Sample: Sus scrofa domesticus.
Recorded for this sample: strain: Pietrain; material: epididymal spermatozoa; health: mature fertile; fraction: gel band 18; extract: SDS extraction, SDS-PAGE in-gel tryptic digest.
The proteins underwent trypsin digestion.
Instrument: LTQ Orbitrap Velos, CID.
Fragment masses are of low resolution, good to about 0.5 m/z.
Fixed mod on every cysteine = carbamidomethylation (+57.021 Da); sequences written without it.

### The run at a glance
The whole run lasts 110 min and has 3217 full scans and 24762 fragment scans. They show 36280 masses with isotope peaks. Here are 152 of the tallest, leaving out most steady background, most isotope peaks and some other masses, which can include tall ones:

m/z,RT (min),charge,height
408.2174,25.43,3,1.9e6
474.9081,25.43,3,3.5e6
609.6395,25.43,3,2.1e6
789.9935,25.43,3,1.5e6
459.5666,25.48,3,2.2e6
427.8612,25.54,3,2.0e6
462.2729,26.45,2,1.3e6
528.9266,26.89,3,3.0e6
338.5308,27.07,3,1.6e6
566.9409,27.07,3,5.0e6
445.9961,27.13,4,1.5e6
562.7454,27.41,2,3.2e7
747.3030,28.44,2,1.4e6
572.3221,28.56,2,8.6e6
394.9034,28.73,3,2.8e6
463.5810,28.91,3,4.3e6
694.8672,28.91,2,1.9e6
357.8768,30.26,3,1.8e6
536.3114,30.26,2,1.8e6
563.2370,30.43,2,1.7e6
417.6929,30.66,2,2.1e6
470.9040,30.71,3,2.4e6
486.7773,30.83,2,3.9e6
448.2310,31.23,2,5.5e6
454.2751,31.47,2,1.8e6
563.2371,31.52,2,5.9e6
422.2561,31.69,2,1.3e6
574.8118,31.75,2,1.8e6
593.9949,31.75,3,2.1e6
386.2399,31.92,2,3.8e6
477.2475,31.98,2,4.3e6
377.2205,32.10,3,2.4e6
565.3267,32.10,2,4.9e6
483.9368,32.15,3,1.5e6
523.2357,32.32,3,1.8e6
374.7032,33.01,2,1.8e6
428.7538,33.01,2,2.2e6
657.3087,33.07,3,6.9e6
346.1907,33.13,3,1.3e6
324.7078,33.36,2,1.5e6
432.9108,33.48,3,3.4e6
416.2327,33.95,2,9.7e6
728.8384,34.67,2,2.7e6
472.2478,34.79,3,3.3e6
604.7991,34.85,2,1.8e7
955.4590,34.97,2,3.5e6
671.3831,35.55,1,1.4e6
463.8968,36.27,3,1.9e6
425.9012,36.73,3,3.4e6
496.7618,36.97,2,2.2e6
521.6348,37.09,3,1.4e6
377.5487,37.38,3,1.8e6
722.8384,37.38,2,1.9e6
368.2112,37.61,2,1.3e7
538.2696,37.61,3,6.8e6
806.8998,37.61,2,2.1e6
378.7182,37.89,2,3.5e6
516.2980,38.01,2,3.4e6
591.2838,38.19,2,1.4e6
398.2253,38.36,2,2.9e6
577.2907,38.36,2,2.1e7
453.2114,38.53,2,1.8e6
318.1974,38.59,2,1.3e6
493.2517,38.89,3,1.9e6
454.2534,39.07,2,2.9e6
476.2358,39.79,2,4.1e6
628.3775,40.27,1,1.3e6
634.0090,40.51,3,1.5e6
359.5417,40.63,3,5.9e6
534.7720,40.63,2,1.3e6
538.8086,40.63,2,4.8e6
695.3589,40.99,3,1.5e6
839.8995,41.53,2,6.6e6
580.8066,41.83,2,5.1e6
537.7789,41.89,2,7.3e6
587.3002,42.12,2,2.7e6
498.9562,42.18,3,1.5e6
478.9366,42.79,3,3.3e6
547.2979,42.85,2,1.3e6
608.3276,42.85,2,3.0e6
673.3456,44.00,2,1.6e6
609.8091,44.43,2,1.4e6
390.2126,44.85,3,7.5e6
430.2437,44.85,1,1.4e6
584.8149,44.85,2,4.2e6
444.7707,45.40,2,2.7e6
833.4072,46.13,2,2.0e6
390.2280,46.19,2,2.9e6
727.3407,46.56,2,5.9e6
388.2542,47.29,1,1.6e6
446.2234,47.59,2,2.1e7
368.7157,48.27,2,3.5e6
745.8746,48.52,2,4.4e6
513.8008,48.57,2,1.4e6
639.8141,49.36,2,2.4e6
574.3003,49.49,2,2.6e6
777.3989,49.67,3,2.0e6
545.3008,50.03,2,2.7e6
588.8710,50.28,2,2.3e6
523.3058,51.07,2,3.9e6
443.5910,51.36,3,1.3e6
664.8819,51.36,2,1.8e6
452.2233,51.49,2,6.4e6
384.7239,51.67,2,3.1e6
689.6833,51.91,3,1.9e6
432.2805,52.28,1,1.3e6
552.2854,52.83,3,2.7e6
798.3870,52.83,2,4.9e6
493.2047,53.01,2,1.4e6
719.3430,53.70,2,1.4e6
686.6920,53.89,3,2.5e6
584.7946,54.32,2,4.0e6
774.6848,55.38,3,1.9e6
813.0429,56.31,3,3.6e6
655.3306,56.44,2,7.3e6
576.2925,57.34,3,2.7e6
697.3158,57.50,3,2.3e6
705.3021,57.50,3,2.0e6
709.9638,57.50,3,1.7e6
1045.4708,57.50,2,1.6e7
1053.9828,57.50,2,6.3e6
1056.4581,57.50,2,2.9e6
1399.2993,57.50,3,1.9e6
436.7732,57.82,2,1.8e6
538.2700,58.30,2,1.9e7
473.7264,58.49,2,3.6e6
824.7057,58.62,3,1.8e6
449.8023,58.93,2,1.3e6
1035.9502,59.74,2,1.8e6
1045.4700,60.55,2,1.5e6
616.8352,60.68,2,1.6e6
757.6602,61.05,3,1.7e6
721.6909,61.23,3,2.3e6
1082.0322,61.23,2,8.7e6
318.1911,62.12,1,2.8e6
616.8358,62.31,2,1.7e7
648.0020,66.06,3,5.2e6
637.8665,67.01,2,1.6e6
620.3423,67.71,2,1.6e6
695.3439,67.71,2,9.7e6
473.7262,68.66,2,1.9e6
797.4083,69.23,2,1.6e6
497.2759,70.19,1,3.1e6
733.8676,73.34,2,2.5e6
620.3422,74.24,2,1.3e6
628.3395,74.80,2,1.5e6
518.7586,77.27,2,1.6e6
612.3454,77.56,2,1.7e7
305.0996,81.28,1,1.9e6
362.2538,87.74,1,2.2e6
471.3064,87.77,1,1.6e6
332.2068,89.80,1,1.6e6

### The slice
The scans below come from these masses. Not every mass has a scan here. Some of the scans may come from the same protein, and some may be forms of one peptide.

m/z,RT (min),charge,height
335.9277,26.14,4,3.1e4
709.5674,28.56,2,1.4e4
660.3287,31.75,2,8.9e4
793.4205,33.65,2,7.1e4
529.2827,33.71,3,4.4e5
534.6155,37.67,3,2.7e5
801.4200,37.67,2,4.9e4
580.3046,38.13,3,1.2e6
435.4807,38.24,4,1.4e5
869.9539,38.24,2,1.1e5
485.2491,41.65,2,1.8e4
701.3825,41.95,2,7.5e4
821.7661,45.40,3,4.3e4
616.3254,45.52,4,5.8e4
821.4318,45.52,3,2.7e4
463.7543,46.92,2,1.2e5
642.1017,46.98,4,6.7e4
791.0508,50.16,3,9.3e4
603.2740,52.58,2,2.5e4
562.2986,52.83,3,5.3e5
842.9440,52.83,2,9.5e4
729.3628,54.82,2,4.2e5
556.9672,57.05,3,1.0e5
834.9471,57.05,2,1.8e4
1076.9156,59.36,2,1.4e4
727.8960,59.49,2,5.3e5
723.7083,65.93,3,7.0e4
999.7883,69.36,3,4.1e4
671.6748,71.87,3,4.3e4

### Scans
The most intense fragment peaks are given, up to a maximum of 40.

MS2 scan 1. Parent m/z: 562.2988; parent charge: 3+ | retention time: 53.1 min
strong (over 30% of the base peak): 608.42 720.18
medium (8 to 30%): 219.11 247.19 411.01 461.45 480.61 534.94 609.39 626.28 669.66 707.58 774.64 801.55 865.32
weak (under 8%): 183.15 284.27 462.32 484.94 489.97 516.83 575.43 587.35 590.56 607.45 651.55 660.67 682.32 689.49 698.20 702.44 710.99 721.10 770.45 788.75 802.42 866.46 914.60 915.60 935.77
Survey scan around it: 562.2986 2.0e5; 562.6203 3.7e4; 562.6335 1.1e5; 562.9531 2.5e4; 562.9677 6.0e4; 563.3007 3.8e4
Possible identities:
1) M[Oxidation]VTSTDVDIVFSKVK | 99%
What each peak is:
461.45  y4
608.42  y5
707.58  y6
411.01  y7++
935.77  y8
575.43  y10++
626.28  y11++
669.66  y12++
720.18  y13++
480.61  y13+++
247.19  b2
651.55  b6
865.32  b8
489.97  b9++
590.56  y5-H2O
689.49  y6-H2O
219.11  a2
462.32  y4 isotope
609.39  y5 isotope
866.46  b8 isotope

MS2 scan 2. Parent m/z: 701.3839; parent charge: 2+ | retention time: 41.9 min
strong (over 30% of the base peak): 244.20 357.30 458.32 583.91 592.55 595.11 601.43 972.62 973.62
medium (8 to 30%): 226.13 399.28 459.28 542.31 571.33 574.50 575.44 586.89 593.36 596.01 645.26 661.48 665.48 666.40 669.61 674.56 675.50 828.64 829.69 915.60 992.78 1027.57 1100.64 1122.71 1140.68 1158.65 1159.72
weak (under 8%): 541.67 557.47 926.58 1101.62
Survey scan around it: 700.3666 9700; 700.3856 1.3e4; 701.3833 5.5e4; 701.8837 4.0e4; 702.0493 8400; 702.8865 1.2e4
Possible identities:
1) LSTQGSQELTLPK | 99%
What each peak is:
244.20  y2
357.30  y3
458.32  y4
571.33  y5
828.64  y7
915.60  y8
972.62  y9
1100.64  y10
601.43  y11++
1158.65  b11
226.13  y2-H2O
541.67  y10-H2O++
592.55  y11-H2O++
557.47  b6-NH3
926.58  b9-H2O
1027.57  b10-H2O
1140.68  b11-H2O
829.69  y7 isotope
973.62  y9 isotope
1101.62  y10 isotope
1159.72  b11 isotope

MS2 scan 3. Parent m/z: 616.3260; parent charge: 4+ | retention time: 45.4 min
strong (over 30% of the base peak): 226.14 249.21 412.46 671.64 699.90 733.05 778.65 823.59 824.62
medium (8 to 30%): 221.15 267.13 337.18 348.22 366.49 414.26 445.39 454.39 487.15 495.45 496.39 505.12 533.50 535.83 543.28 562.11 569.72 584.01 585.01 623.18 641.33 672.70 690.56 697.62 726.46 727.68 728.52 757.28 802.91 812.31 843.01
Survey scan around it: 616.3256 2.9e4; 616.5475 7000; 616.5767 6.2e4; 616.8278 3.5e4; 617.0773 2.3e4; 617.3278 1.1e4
Possible identities:
1) EHVFQHETLFENKPLAQGPLK | 99%
What each peak is:
414.26  y4
726.46  y7
823.59  y8
412.46  y8++
533.50  y10++
671.64  y12++
843.01  y15++
733.05  y19+++
267.13  b2
641.33  b5
454.39  b7++
249.21  b2-H2O
348.22  b3-H2O
690.56  b11-H2O++
778.65  y14++ or y20+++
824.62  y8 isotope

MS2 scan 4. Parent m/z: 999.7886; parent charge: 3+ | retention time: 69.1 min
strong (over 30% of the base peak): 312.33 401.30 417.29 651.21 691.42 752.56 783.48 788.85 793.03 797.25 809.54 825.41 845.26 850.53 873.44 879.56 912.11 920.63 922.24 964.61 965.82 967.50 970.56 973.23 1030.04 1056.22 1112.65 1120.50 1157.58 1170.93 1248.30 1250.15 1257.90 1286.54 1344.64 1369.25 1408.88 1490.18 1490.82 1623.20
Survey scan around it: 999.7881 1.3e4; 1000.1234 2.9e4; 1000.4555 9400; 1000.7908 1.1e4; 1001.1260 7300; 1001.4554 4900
Possible identities:
1) [Acetyl]-ASEAEKTFQRFAVFGESSSSGTEM[Oxidation]NNK | 90%
What each peak is:
651.21  y5
752.56  y6
809.54  y7
1157.58  y11
1286.54  y12
1490.82  y14
1120.50  y20++
1170.93  y21++
401.30  b4
1408.88  b12
964.61  b17++
783.48  b22+++
1369.25  b25++

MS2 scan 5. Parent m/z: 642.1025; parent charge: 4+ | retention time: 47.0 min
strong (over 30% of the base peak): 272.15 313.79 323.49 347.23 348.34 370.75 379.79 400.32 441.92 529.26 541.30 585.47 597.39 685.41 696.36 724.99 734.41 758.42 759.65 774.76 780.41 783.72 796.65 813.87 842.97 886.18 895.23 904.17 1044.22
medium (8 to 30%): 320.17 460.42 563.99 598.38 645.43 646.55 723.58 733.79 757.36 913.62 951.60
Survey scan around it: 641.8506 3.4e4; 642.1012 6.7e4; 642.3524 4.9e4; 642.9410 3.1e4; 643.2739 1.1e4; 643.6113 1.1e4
Possible identities:
1) QVHIGQLYSTDKLVIENPEKPR at M+1 | 99%
What each peak is:
272.15  y2
400.32  y3
529.26  y4
441.92  y11+++
813.87  y14++
895.23  y15++
951.60  y16++
1044.22  y18++
734.41  y19+++
460.42  b4-H2O
645.43  b6-H2O
733.79  b13-H2O++ or b13-NH3++

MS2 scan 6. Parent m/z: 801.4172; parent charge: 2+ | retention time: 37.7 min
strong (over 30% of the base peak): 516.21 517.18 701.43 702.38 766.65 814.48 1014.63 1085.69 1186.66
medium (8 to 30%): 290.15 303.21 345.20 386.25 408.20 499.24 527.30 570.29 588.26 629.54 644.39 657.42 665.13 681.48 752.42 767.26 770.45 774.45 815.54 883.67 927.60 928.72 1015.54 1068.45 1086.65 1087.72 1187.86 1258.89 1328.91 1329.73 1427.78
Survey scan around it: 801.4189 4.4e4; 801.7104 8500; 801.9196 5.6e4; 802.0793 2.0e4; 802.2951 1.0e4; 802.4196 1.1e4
Possible identities:
1) LCAATASILGKPEDR | 99%
What each peak is:
290.15  y2
516.21  y4
644.39  y5
701.43  y6
814.48  y7
927.60  y8
1014.63  y9
1085.69  y10
1186.66  y11
629.54  y12++
1328.91  y13
665.13  y13++
345.20  b3
588.26  b6
1086.65  b11
1427.78  b14
570.29  b6-H2O
770.45  b8-H2O
499.24  b5-H2O or y4-NH3
517.18  y4 isotope
702.38  y6 isotope
815.54  y7 isotope
928.72  y8 isotope
1015.54  y9 isotope
1087.72  b11 isotope
1329.73  y13 isotope

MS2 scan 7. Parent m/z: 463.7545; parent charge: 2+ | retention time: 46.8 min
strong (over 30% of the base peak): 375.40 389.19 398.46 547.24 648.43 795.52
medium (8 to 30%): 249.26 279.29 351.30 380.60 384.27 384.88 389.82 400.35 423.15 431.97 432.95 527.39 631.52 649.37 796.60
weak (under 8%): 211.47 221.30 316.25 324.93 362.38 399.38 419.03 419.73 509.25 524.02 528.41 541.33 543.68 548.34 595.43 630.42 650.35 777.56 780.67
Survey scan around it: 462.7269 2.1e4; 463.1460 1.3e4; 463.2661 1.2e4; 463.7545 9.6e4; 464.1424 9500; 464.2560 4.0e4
Possible identities:
1) KGTIM[Oxidation]TFL | 99%
What each peak is:
279.29  y2
527.39  y4
400.35  b4
648.43  b6
795.52  b7
398.46  b7++
362.38  y3-H2O
509.25  y4-H2O
630.42  b6-H2O
777.56  b7-H2O
528.41  y4 isotope
649.37  b6 isotope
796.60  b7 isotope

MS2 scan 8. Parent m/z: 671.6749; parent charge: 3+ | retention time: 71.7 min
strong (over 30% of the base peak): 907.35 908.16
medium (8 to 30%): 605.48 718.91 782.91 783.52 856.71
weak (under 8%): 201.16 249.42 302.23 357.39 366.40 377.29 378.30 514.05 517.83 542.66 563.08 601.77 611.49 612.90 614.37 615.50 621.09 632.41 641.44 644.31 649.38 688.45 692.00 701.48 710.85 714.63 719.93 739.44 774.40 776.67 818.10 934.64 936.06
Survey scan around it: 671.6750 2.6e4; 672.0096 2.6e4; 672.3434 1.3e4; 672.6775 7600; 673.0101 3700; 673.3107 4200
Possible identities:
1) TVTFQQFQEAMKELGQK | 90%
What each peak is:
718.91  y12++
782.91  y13++
856.71  y14++
907.35  y15++
201.16  b2
302.23  b3

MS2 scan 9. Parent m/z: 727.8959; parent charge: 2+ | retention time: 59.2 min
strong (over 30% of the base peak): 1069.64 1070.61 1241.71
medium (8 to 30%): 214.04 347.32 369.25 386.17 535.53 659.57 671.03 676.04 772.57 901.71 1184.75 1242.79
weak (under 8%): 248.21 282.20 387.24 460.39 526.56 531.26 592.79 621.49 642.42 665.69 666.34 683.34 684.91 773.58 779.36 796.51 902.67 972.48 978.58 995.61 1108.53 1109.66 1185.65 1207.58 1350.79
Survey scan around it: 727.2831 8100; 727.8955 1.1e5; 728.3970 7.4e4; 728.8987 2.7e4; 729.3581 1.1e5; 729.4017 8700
Possible identities:
1) NVGDPAEIQALVTK | 99%
What each peak is:
248.21  y2
347.32  y3
460.39  y4
531.26  y5
659.57  y6
772.57  y7
901.71  y8
972.48  y9
1069.64  y10
535.53  y10++
1184.75  y11
592.79  y11++
1241.71  y12
621.49  y12++
671.03  y13++
214.04  b2
386.17  b4
683.34  b7
796.51  b8
995.61  b10
1108.53  b11
1207.58  b12
642.42  y6-NH3
369.25  b4-NH3
666.34  b7-NH3
779.36  b8-NH3
978.58  b10-NH3
387.24  b4 isotope
773.58  y7 isotope
902.67  y8 isotope
1070.61  y10 isotope
1185.65  y11 isotope
1242.79  y12 isotope

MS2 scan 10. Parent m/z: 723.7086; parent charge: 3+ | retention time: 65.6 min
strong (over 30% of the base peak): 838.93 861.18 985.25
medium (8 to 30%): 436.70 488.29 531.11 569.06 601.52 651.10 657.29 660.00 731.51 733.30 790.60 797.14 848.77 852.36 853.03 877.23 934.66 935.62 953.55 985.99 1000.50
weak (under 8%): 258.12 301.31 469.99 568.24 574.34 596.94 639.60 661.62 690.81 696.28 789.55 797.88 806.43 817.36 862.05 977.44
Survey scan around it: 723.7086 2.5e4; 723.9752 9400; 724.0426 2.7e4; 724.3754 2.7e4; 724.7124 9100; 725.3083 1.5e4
Against scan 8, the neutral mass is about 156.10 Da heavier. Shifted by that mass, divided by the ion's charge: scan 8's y12++ to 797.14 (y13++ here), y13++ to 861.18 (y14++ here), y14++ to 934.66 (y15++ here), y15++ to 985.25 (y16++ here).
Possible identities:
1) TVTFQQFQEAMKELGQKR | 99%
What each peak is:
488.29  y4
601.52  y5
301.31  y5++
531.11  y9++
733.30  y12++
797.14  y13++
861.18  y14++
934.66  y15++
985.25  y16++
657.29  y16+++
852.36  b7

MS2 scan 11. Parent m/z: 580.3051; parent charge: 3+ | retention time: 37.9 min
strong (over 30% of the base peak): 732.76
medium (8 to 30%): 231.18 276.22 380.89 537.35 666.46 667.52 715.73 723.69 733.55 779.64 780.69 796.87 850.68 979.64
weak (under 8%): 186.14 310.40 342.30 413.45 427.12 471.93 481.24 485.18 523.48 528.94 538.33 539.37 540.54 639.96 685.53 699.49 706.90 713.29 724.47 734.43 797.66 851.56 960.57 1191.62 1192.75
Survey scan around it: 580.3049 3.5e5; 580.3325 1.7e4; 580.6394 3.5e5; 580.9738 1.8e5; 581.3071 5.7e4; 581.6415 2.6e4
Possible identities:
1) FKGKSPDEALENIYK | 99%
What each peak is:
310.40  y2
666.46  y5
779.64  y6
850.68  y7
979.64  y8
1191.62  y10
639.96  y11++
732.76  y13++
276.22  b2
231.18  b4++
380.89  b7++
960.57  b9
715.73  b13++
723.69  y13-H2O++
537.35  y4 or b10++
796.87  y14++ or b14++
667.52  y5 isotope
780.69  y6 isotope
851.56  y7 isotope
1192.75  y10 isotope

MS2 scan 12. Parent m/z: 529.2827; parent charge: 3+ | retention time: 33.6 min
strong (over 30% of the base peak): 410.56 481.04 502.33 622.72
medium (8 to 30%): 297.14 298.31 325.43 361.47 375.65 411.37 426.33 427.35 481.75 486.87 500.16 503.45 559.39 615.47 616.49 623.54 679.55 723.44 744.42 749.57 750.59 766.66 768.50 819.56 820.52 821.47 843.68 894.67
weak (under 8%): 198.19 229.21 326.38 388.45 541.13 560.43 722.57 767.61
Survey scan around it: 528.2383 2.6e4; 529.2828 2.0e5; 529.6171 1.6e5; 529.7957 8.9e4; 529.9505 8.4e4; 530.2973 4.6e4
Possible identities:
1) AGTITSHVPYGINQK | 90%
What each peak is:
502.33  y4
559.39  y5
722.57  y6
819.56  y7
410.56  y7++
622.72  y11++
486.87  y13+++
426.33  b5-H2O
503.45  y4 isotope

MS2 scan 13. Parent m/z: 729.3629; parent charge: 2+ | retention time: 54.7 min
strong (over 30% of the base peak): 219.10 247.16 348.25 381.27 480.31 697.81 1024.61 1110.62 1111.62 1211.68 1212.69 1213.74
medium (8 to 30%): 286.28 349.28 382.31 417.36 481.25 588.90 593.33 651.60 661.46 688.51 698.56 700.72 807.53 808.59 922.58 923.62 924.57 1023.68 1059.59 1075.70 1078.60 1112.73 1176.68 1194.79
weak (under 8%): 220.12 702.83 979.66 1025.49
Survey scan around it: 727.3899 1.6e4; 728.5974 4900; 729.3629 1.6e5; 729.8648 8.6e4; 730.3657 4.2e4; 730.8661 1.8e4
Compared with scan 1, the neutral mass is about 227.16 Da lighter. The peaks in common include scan 1's b2. Moved by the same mass: that scan's y5 to 381.27 (y3 here), y6 to 480.31 (y4 here).
Possible identities:
1) M[Oxidation]VTSTDVDIVFSK | 99%
What each peak is:
381.27  y3
480.31  y4
593.33  y5
807.53  y7
922.58  y8
1023.68  y9
1110.62  y10
1211.68  y11
247.16  b2
348.25  b3
417.36  b4-H2O
1059.59  b10-H2O
219.10  a2
481.25  y4 isotope

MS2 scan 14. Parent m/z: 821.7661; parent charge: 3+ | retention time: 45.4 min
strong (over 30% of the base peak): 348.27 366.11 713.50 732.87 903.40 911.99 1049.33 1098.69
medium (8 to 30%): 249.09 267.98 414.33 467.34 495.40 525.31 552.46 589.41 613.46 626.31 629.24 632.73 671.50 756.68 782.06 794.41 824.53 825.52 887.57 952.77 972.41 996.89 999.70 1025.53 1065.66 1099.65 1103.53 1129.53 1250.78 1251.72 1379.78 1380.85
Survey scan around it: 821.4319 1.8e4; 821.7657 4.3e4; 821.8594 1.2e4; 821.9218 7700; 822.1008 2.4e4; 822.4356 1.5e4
Possible identities:
1) EHVFQHETLFENKPLAQGPLK at M+1 | 85%
What each peak is:
414.33  y4
613.46  y6
1065.66  y10
671.50  y12++
911.99  y16++
1049.33  y18++
1098.69  y19++
732.87  y19+++
366.11  b3
756.68  b12++
525.31  y5-NH3
249.09  b2-H2O
348.27  b3-H2O
495.40  b4-H2O
1103.53  b9-H2O

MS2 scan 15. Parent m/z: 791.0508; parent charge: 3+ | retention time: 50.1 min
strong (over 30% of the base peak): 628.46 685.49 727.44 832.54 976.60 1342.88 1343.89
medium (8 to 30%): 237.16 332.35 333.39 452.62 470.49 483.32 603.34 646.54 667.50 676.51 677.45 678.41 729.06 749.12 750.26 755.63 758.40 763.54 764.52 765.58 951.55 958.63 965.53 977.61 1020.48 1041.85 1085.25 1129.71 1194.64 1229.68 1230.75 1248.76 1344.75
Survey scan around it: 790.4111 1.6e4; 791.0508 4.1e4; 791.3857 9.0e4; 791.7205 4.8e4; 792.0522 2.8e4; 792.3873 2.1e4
Possible identities:
1) LAFEGKPNYEVM[Oxidation]SGFGGTPTPR | 90%
What each peak is:
470.49  y4
628.46  y6
685.49  y7
832.54  y8
976.60  y10
676.51  y13++
1129.71  y21++
332.35  b3
646.54  b6
1248.76  b11
951.55  b18++
958.63  y10-H2O
749.12  y14-H2O++
1085.25  y20-H2O++
1230.75  b11-H2O
667.50  y7-H2O or y13-H2O++
1020.48  y19++ or b9
977.61  y10 isotope

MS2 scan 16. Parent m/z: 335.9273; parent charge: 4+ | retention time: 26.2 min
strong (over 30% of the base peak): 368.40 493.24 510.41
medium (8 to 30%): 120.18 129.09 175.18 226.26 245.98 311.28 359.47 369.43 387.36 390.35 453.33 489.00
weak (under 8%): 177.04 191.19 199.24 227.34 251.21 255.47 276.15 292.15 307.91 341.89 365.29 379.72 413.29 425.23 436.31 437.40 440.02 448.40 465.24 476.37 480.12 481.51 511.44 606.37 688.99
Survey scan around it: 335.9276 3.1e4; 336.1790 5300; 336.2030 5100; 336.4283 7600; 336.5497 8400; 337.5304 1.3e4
Possible identities:
1) CGFAGLPKPTHR | 99%
What each peak is:
175.18  y1
413.29  y3
510.41  y4
368.40  y6++
245.98  y6+++
453.33  y8++
489.00  y9++
365.29  b3
436.31  b4
493.24  b5
606.37  b6
359.47  y6-H2O++
120.18  immonium F
511.44  y4 isotope

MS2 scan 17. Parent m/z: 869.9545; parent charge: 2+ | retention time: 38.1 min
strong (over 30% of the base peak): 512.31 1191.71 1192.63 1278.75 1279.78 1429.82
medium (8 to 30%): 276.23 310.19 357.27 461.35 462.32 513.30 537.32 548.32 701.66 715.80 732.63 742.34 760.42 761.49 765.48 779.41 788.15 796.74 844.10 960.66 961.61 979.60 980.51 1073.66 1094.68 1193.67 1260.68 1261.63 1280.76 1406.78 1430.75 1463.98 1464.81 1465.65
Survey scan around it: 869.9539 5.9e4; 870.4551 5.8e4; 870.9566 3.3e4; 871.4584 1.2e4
The same neutral mass as scan 11, at another charge and at about the same time. Recurring here: scan 11's b2, b9, y2, y6, y8, y10 and y13++.
Possible identities:
1) FKGKSPDEALENIYK | 99%
What each peak is:
310.19  y2
537.32  y4
779.41  y6
979.60  y8
1094.68  y9
1191.71  y10
1278.75  y11
1406.78  y12
732.63  y13++
796.74  y14++
276.23  b2
461.35  b4
548.32  b5
760.42  b7
960.66  b9
1073.66  b10
1429.82  b13
961.61  y8-H2O
1260.68  y11-H2O
462.32  b4 isotope
980.51  y8 isotope
1192.63  y10 isotope
1279.78  y11 isotope
1430.75  b13 isotope

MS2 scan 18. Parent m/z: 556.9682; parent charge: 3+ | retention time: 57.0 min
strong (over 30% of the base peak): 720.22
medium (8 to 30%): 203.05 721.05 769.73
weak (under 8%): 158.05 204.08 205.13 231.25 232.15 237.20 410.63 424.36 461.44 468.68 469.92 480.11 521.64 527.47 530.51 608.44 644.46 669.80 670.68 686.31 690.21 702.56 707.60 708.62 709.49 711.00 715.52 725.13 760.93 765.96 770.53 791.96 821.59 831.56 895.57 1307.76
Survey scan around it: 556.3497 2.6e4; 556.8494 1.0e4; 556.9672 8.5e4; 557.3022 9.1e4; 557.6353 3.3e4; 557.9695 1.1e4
Compared with scan 1, the neutral mass is about 15.99 Da lighter. The peaks in common include that scan's y4, y5, y6, y12++ and y13++. Shifted by that mass: scan 1's b2 to 231.25.
Possible identities:
1) MVTSTDVDIVFSKVK | 99%
What each peak is:
461.44  y4
608.44  y5
707.60  y6
468.68  y8++
669.80  y12++
720.22  y13++
769.73  y14++
231.25  b2
831.56  b8-H2O
203.05  a2
708.62  y6 isotope

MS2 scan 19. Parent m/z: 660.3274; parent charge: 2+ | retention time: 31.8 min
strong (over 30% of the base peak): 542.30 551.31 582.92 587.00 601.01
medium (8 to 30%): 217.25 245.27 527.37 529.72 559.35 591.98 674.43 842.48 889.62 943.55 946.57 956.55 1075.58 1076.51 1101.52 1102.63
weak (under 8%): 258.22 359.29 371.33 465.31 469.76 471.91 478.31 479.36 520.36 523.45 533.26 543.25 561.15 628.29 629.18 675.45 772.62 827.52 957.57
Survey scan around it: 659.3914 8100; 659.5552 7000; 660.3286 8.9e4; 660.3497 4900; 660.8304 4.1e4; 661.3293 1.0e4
Possible identities:
1) LMEGKDPATTGVT | 99%
What each peak is:
478.31  y5
889.62  y9
946.57  y10
1075.58  y11
245.27  b2
559.35  b5
674.43  b6
842.48  b8
943.55  b9
1101.52  b11
551.31  b11++
601.01  b12++
258.22  y3-H2O
359.29  y4-H2O
628.29  y7-H2O
542.30  b5-NH3
591.98  b12-H2O++
217.25  a2
543.25  b5-NH3 isotope
675.45  b6 isotope
1076.51  y11 isotope

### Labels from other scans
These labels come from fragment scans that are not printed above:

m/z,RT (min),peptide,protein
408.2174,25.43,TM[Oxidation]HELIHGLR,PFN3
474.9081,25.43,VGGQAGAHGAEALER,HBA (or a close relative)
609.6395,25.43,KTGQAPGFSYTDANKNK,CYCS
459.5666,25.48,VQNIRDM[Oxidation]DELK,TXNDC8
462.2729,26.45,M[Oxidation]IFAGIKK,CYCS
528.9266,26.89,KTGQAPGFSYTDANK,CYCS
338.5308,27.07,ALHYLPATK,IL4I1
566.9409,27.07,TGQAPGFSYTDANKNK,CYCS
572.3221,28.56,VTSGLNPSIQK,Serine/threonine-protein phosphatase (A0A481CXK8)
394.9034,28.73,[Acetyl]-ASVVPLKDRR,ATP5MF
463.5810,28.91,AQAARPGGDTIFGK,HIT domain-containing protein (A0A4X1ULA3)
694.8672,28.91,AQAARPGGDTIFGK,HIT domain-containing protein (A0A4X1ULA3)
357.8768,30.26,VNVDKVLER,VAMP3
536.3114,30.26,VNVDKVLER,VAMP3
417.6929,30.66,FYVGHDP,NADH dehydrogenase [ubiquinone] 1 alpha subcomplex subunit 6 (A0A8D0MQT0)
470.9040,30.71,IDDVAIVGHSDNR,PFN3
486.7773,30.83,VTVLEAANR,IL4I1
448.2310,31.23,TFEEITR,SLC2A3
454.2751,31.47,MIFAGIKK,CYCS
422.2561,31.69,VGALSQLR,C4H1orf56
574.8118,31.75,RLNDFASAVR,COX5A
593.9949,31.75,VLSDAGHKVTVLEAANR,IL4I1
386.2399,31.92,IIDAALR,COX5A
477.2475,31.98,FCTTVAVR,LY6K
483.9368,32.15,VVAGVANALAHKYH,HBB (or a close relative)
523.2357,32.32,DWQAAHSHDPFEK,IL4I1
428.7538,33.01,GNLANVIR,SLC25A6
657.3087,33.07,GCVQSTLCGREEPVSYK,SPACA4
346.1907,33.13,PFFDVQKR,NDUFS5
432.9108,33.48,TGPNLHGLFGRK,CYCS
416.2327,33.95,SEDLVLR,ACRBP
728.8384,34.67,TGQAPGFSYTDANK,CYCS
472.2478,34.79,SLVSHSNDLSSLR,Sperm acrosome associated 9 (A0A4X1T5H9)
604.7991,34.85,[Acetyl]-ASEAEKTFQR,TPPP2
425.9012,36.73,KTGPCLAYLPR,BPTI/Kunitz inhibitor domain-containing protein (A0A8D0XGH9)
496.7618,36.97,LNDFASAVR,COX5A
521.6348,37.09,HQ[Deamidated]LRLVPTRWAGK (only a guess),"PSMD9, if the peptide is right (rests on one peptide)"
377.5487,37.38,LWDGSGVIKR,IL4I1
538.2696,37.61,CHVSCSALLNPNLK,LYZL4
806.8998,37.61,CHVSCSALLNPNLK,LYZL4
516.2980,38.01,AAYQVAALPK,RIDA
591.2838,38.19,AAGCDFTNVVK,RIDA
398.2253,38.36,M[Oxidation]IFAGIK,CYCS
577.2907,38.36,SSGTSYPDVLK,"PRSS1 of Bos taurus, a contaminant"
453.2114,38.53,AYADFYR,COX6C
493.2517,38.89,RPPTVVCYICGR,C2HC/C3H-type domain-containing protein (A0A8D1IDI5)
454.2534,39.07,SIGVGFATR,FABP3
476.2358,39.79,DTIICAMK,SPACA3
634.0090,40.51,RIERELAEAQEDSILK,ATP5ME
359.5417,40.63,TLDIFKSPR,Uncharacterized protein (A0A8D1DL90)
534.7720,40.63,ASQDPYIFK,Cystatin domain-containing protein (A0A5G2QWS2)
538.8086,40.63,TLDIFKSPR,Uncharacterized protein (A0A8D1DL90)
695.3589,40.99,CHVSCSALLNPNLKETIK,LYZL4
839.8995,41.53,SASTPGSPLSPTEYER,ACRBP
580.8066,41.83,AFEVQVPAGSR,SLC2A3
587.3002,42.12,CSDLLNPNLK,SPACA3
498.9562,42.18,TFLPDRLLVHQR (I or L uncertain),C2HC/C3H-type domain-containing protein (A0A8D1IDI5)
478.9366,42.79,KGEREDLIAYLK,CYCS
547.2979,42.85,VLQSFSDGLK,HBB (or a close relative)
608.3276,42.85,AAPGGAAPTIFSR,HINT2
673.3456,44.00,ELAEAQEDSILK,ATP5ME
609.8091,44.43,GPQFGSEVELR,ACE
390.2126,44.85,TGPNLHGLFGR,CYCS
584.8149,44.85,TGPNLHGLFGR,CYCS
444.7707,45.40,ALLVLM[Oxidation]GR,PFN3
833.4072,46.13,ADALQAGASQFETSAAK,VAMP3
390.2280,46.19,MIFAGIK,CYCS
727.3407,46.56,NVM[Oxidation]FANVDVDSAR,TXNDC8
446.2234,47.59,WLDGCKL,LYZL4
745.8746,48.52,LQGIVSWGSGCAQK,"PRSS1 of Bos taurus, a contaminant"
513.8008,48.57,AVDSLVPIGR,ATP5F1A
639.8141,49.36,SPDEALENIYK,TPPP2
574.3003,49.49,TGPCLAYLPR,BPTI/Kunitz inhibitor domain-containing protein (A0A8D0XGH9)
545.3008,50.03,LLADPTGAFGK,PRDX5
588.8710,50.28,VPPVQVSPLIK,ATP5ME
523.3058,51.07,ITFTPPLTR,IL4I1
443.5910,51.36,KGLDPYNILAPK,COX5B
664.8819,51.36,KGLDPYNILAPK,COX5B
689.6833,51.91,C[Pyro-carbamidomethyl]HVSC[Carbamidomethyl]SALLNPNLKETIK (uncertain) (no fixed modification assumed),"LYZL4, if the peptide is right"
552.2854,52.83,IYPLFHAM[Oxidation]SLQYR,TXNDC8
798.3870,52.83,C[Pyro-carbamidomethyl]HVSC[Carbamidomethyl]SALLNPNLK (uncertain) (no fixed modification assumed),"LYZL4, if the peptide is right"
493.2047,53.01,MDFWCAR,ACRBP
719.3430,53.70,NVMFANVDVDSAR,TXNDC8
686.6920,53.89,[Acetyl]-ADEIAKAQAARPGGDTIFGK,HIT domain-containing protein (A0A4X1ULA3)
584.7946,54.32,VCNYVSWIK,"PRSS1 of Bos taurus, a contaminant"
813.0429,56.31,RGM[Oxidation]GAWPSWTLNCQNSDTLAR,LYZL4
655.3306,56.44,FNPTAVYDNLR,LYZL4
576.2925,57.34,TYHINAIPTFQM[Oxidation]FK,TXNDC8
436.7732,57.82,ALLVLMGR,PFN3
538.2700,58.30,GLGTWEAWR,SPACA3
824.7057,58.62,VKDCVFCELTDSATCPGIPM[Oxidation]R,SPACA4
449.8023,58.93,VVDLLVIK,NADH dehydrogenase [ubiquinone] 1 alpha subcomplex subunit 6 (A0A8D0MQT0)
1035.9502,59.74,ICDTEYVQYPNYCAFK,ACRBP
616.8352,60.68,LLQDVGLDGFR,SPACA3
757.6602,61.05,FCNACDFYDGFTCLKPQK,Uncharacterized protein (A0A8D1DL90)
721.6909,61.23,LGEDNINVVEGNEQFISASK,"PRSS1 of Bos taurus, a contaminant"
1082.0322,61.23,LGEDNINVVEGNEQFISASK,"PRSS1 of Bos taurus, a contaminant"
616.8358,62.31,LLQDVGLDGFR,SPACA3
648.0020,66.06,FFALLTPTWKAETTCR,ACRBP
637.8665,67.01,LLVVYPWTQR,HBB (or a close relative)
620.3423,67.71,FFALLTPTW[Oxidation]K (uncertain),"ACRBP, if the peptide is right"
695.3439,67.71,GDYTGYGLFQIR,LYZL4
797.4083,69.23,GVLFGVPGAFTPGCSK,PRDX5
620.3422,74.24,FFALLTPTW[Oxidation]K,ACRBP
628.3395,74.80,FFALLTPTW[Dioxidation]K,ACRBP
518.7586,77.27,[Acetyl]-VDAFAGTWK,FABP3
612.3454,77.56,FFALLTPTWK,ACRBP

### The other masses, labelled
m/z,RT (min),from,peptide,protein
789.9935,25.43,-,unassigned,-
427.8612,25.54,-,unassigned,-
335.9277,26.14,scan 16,CGFAGLPKPTHR,ACTL7A
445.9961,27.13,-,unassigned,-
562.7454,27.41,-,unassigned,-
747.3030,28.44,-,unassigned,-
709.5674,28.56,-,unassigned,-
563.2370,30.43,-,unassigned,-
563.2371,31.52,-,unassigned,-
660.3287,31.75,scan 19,LMEGKDPATTGVT,TPPP2
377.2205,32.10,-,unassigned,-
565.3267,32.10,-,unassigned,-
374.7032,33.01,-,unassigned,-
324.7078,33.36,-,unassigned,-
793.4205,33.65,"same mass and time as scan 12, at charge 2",AGTITSHVPYGINQK,Cytosolic 5'-nucleotidase 1B (A0A4X1U7R5)
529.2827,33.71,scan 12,AGTITSHVPYGINQK,Cytosolic 5'-nucleotidase 1B (A0A4X1U7R5)
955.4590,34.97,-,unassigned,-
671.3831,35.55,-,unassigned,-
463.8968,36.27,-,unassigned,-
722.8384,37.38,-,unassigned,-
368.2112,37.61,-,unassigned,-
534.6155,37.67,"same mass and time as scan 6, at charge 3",LCAATASILGKPEDR,DDT
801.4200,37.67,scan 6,LCAATASILGKPEDR,DDT
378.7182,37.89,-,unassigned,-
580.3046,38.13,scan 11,FKGKSPDEALENIYK,TPPP2
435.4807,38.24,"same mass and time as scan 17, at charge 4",FKGKSPDEALENIYK,TPPP2
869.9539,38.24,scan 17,FKGKSPDEALENIYK,TPPP2
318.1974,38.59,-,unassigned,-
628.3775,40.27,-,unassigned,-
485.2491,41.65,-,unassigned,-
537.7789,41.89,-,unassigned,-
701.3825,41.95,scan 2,LSTQGSQELTLPK,Cytosolic 5'-nucleotidase 1B (A0A4X1U7R5)
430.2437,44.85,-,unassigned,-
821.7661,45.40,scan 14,EHVFQHETLFENKPLAQGPLK at M+1,Cytosolic 5'-nucleotidase 1B (A0A4X1U7R5)
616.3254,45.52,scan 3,EHVFQHETLFENKPLAQGPLK,Cytosolic 5'-nucleotidase 1B (A0A4X1U7R5)
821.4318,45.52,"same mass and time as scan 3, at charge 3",EHVFQHETLFENKPLAQGPLK,Cytosolic 5'-nucleotidase 1B (A0A4X1U7R5)
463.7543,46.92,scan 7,KGTIM[Oxidation]TFL,DDT
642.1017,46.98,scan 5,QVHIGQLYSTDKLVIENPEKPR at M+1,LYRM4
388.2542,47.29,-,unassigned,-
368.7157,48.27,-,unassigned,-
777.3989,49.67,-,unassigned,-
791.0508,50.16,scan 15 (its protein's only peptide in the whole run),LAFEGKPNYEVM[Oxidation]SGFGGTPTPR,Uncharacterized protein (A0A8D1XW70) (rests on one peptide)
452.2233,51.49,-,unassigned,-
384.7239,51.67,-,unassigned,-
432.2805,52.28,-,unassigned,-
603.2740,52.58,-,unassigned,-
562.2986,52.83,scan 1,M[Oxidation]VTSTDVDIVFSKVK,TPPP2
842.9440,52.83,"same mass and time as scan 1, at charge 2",M[Oxidation]VTSTDVDIVFSKVK,TPPP2
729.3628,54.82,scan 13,M[Oxidation]VTSTDVDIVFSK,TPPP2
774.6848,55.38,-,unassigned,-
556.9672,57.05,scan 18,MVTSTDVDIVFSKVK,TPPP2
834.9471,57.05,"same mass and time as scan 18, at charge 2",MVTSTDVDIVFSKVK,TPPP2
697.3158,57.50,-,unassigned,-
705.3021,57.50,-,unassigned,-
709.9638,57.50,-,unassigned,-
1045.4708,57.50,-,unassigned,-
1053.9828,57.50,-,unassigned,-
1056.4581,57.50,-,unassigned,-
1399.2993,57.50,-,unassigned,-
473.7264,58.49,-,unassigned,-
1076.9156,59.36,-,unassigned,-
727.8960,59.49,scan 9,NVGDPAEIQALVTK,LYRM4
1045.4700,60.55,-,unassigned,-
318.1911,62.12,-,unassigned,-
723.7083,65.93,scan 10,TVTFQQFQEAMKELGQKR,TPPP2
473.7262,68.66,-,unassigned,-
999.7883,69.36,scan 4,[Acetyl]-ASEAEKTFQRFAVFGESSSSGTEM[Oxidation]NNK,TPPP2
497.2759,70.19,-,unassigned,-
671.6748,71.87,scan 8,TVTFQQFQEAMKELGQK,TPPP2
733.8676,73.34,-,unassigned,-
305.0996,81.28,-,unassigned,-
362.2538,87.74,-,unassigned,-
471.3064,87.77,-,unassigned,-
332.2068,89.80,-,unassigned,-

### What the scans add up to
- Scans 1, 4, 8, 10, 11, 13, 17, 18 and 19: 7 peptides of Tubulin polymerization promoting protein family member 2 (TPPP2, A0A8D0QLY7). These scans cover residues 2-28, 44-58 and 64-109 of its 171 residues.
- Scans 2, 3, 12 and 14: 3 peptides of Cytosolic 5'-nucleotidase 1B (LOC100516797, A0A4X1U7R5). These scans cover residues 98-110, 505-525 and 614-628 of its 631 residues.
- Scans 5 and 9: 2 peptides of LYR motif containing 4 (LYRM4, A0A4X1SKN3). These scans cover residues 45-58 and 69-90 of its 91 residues.
- Scans 6 and 7: 2 peptides of D-dopachrome decarboxylase (DDT, A0A8W4FG18). These scans cover residues 23-37 and 111-118 of its 118 residues.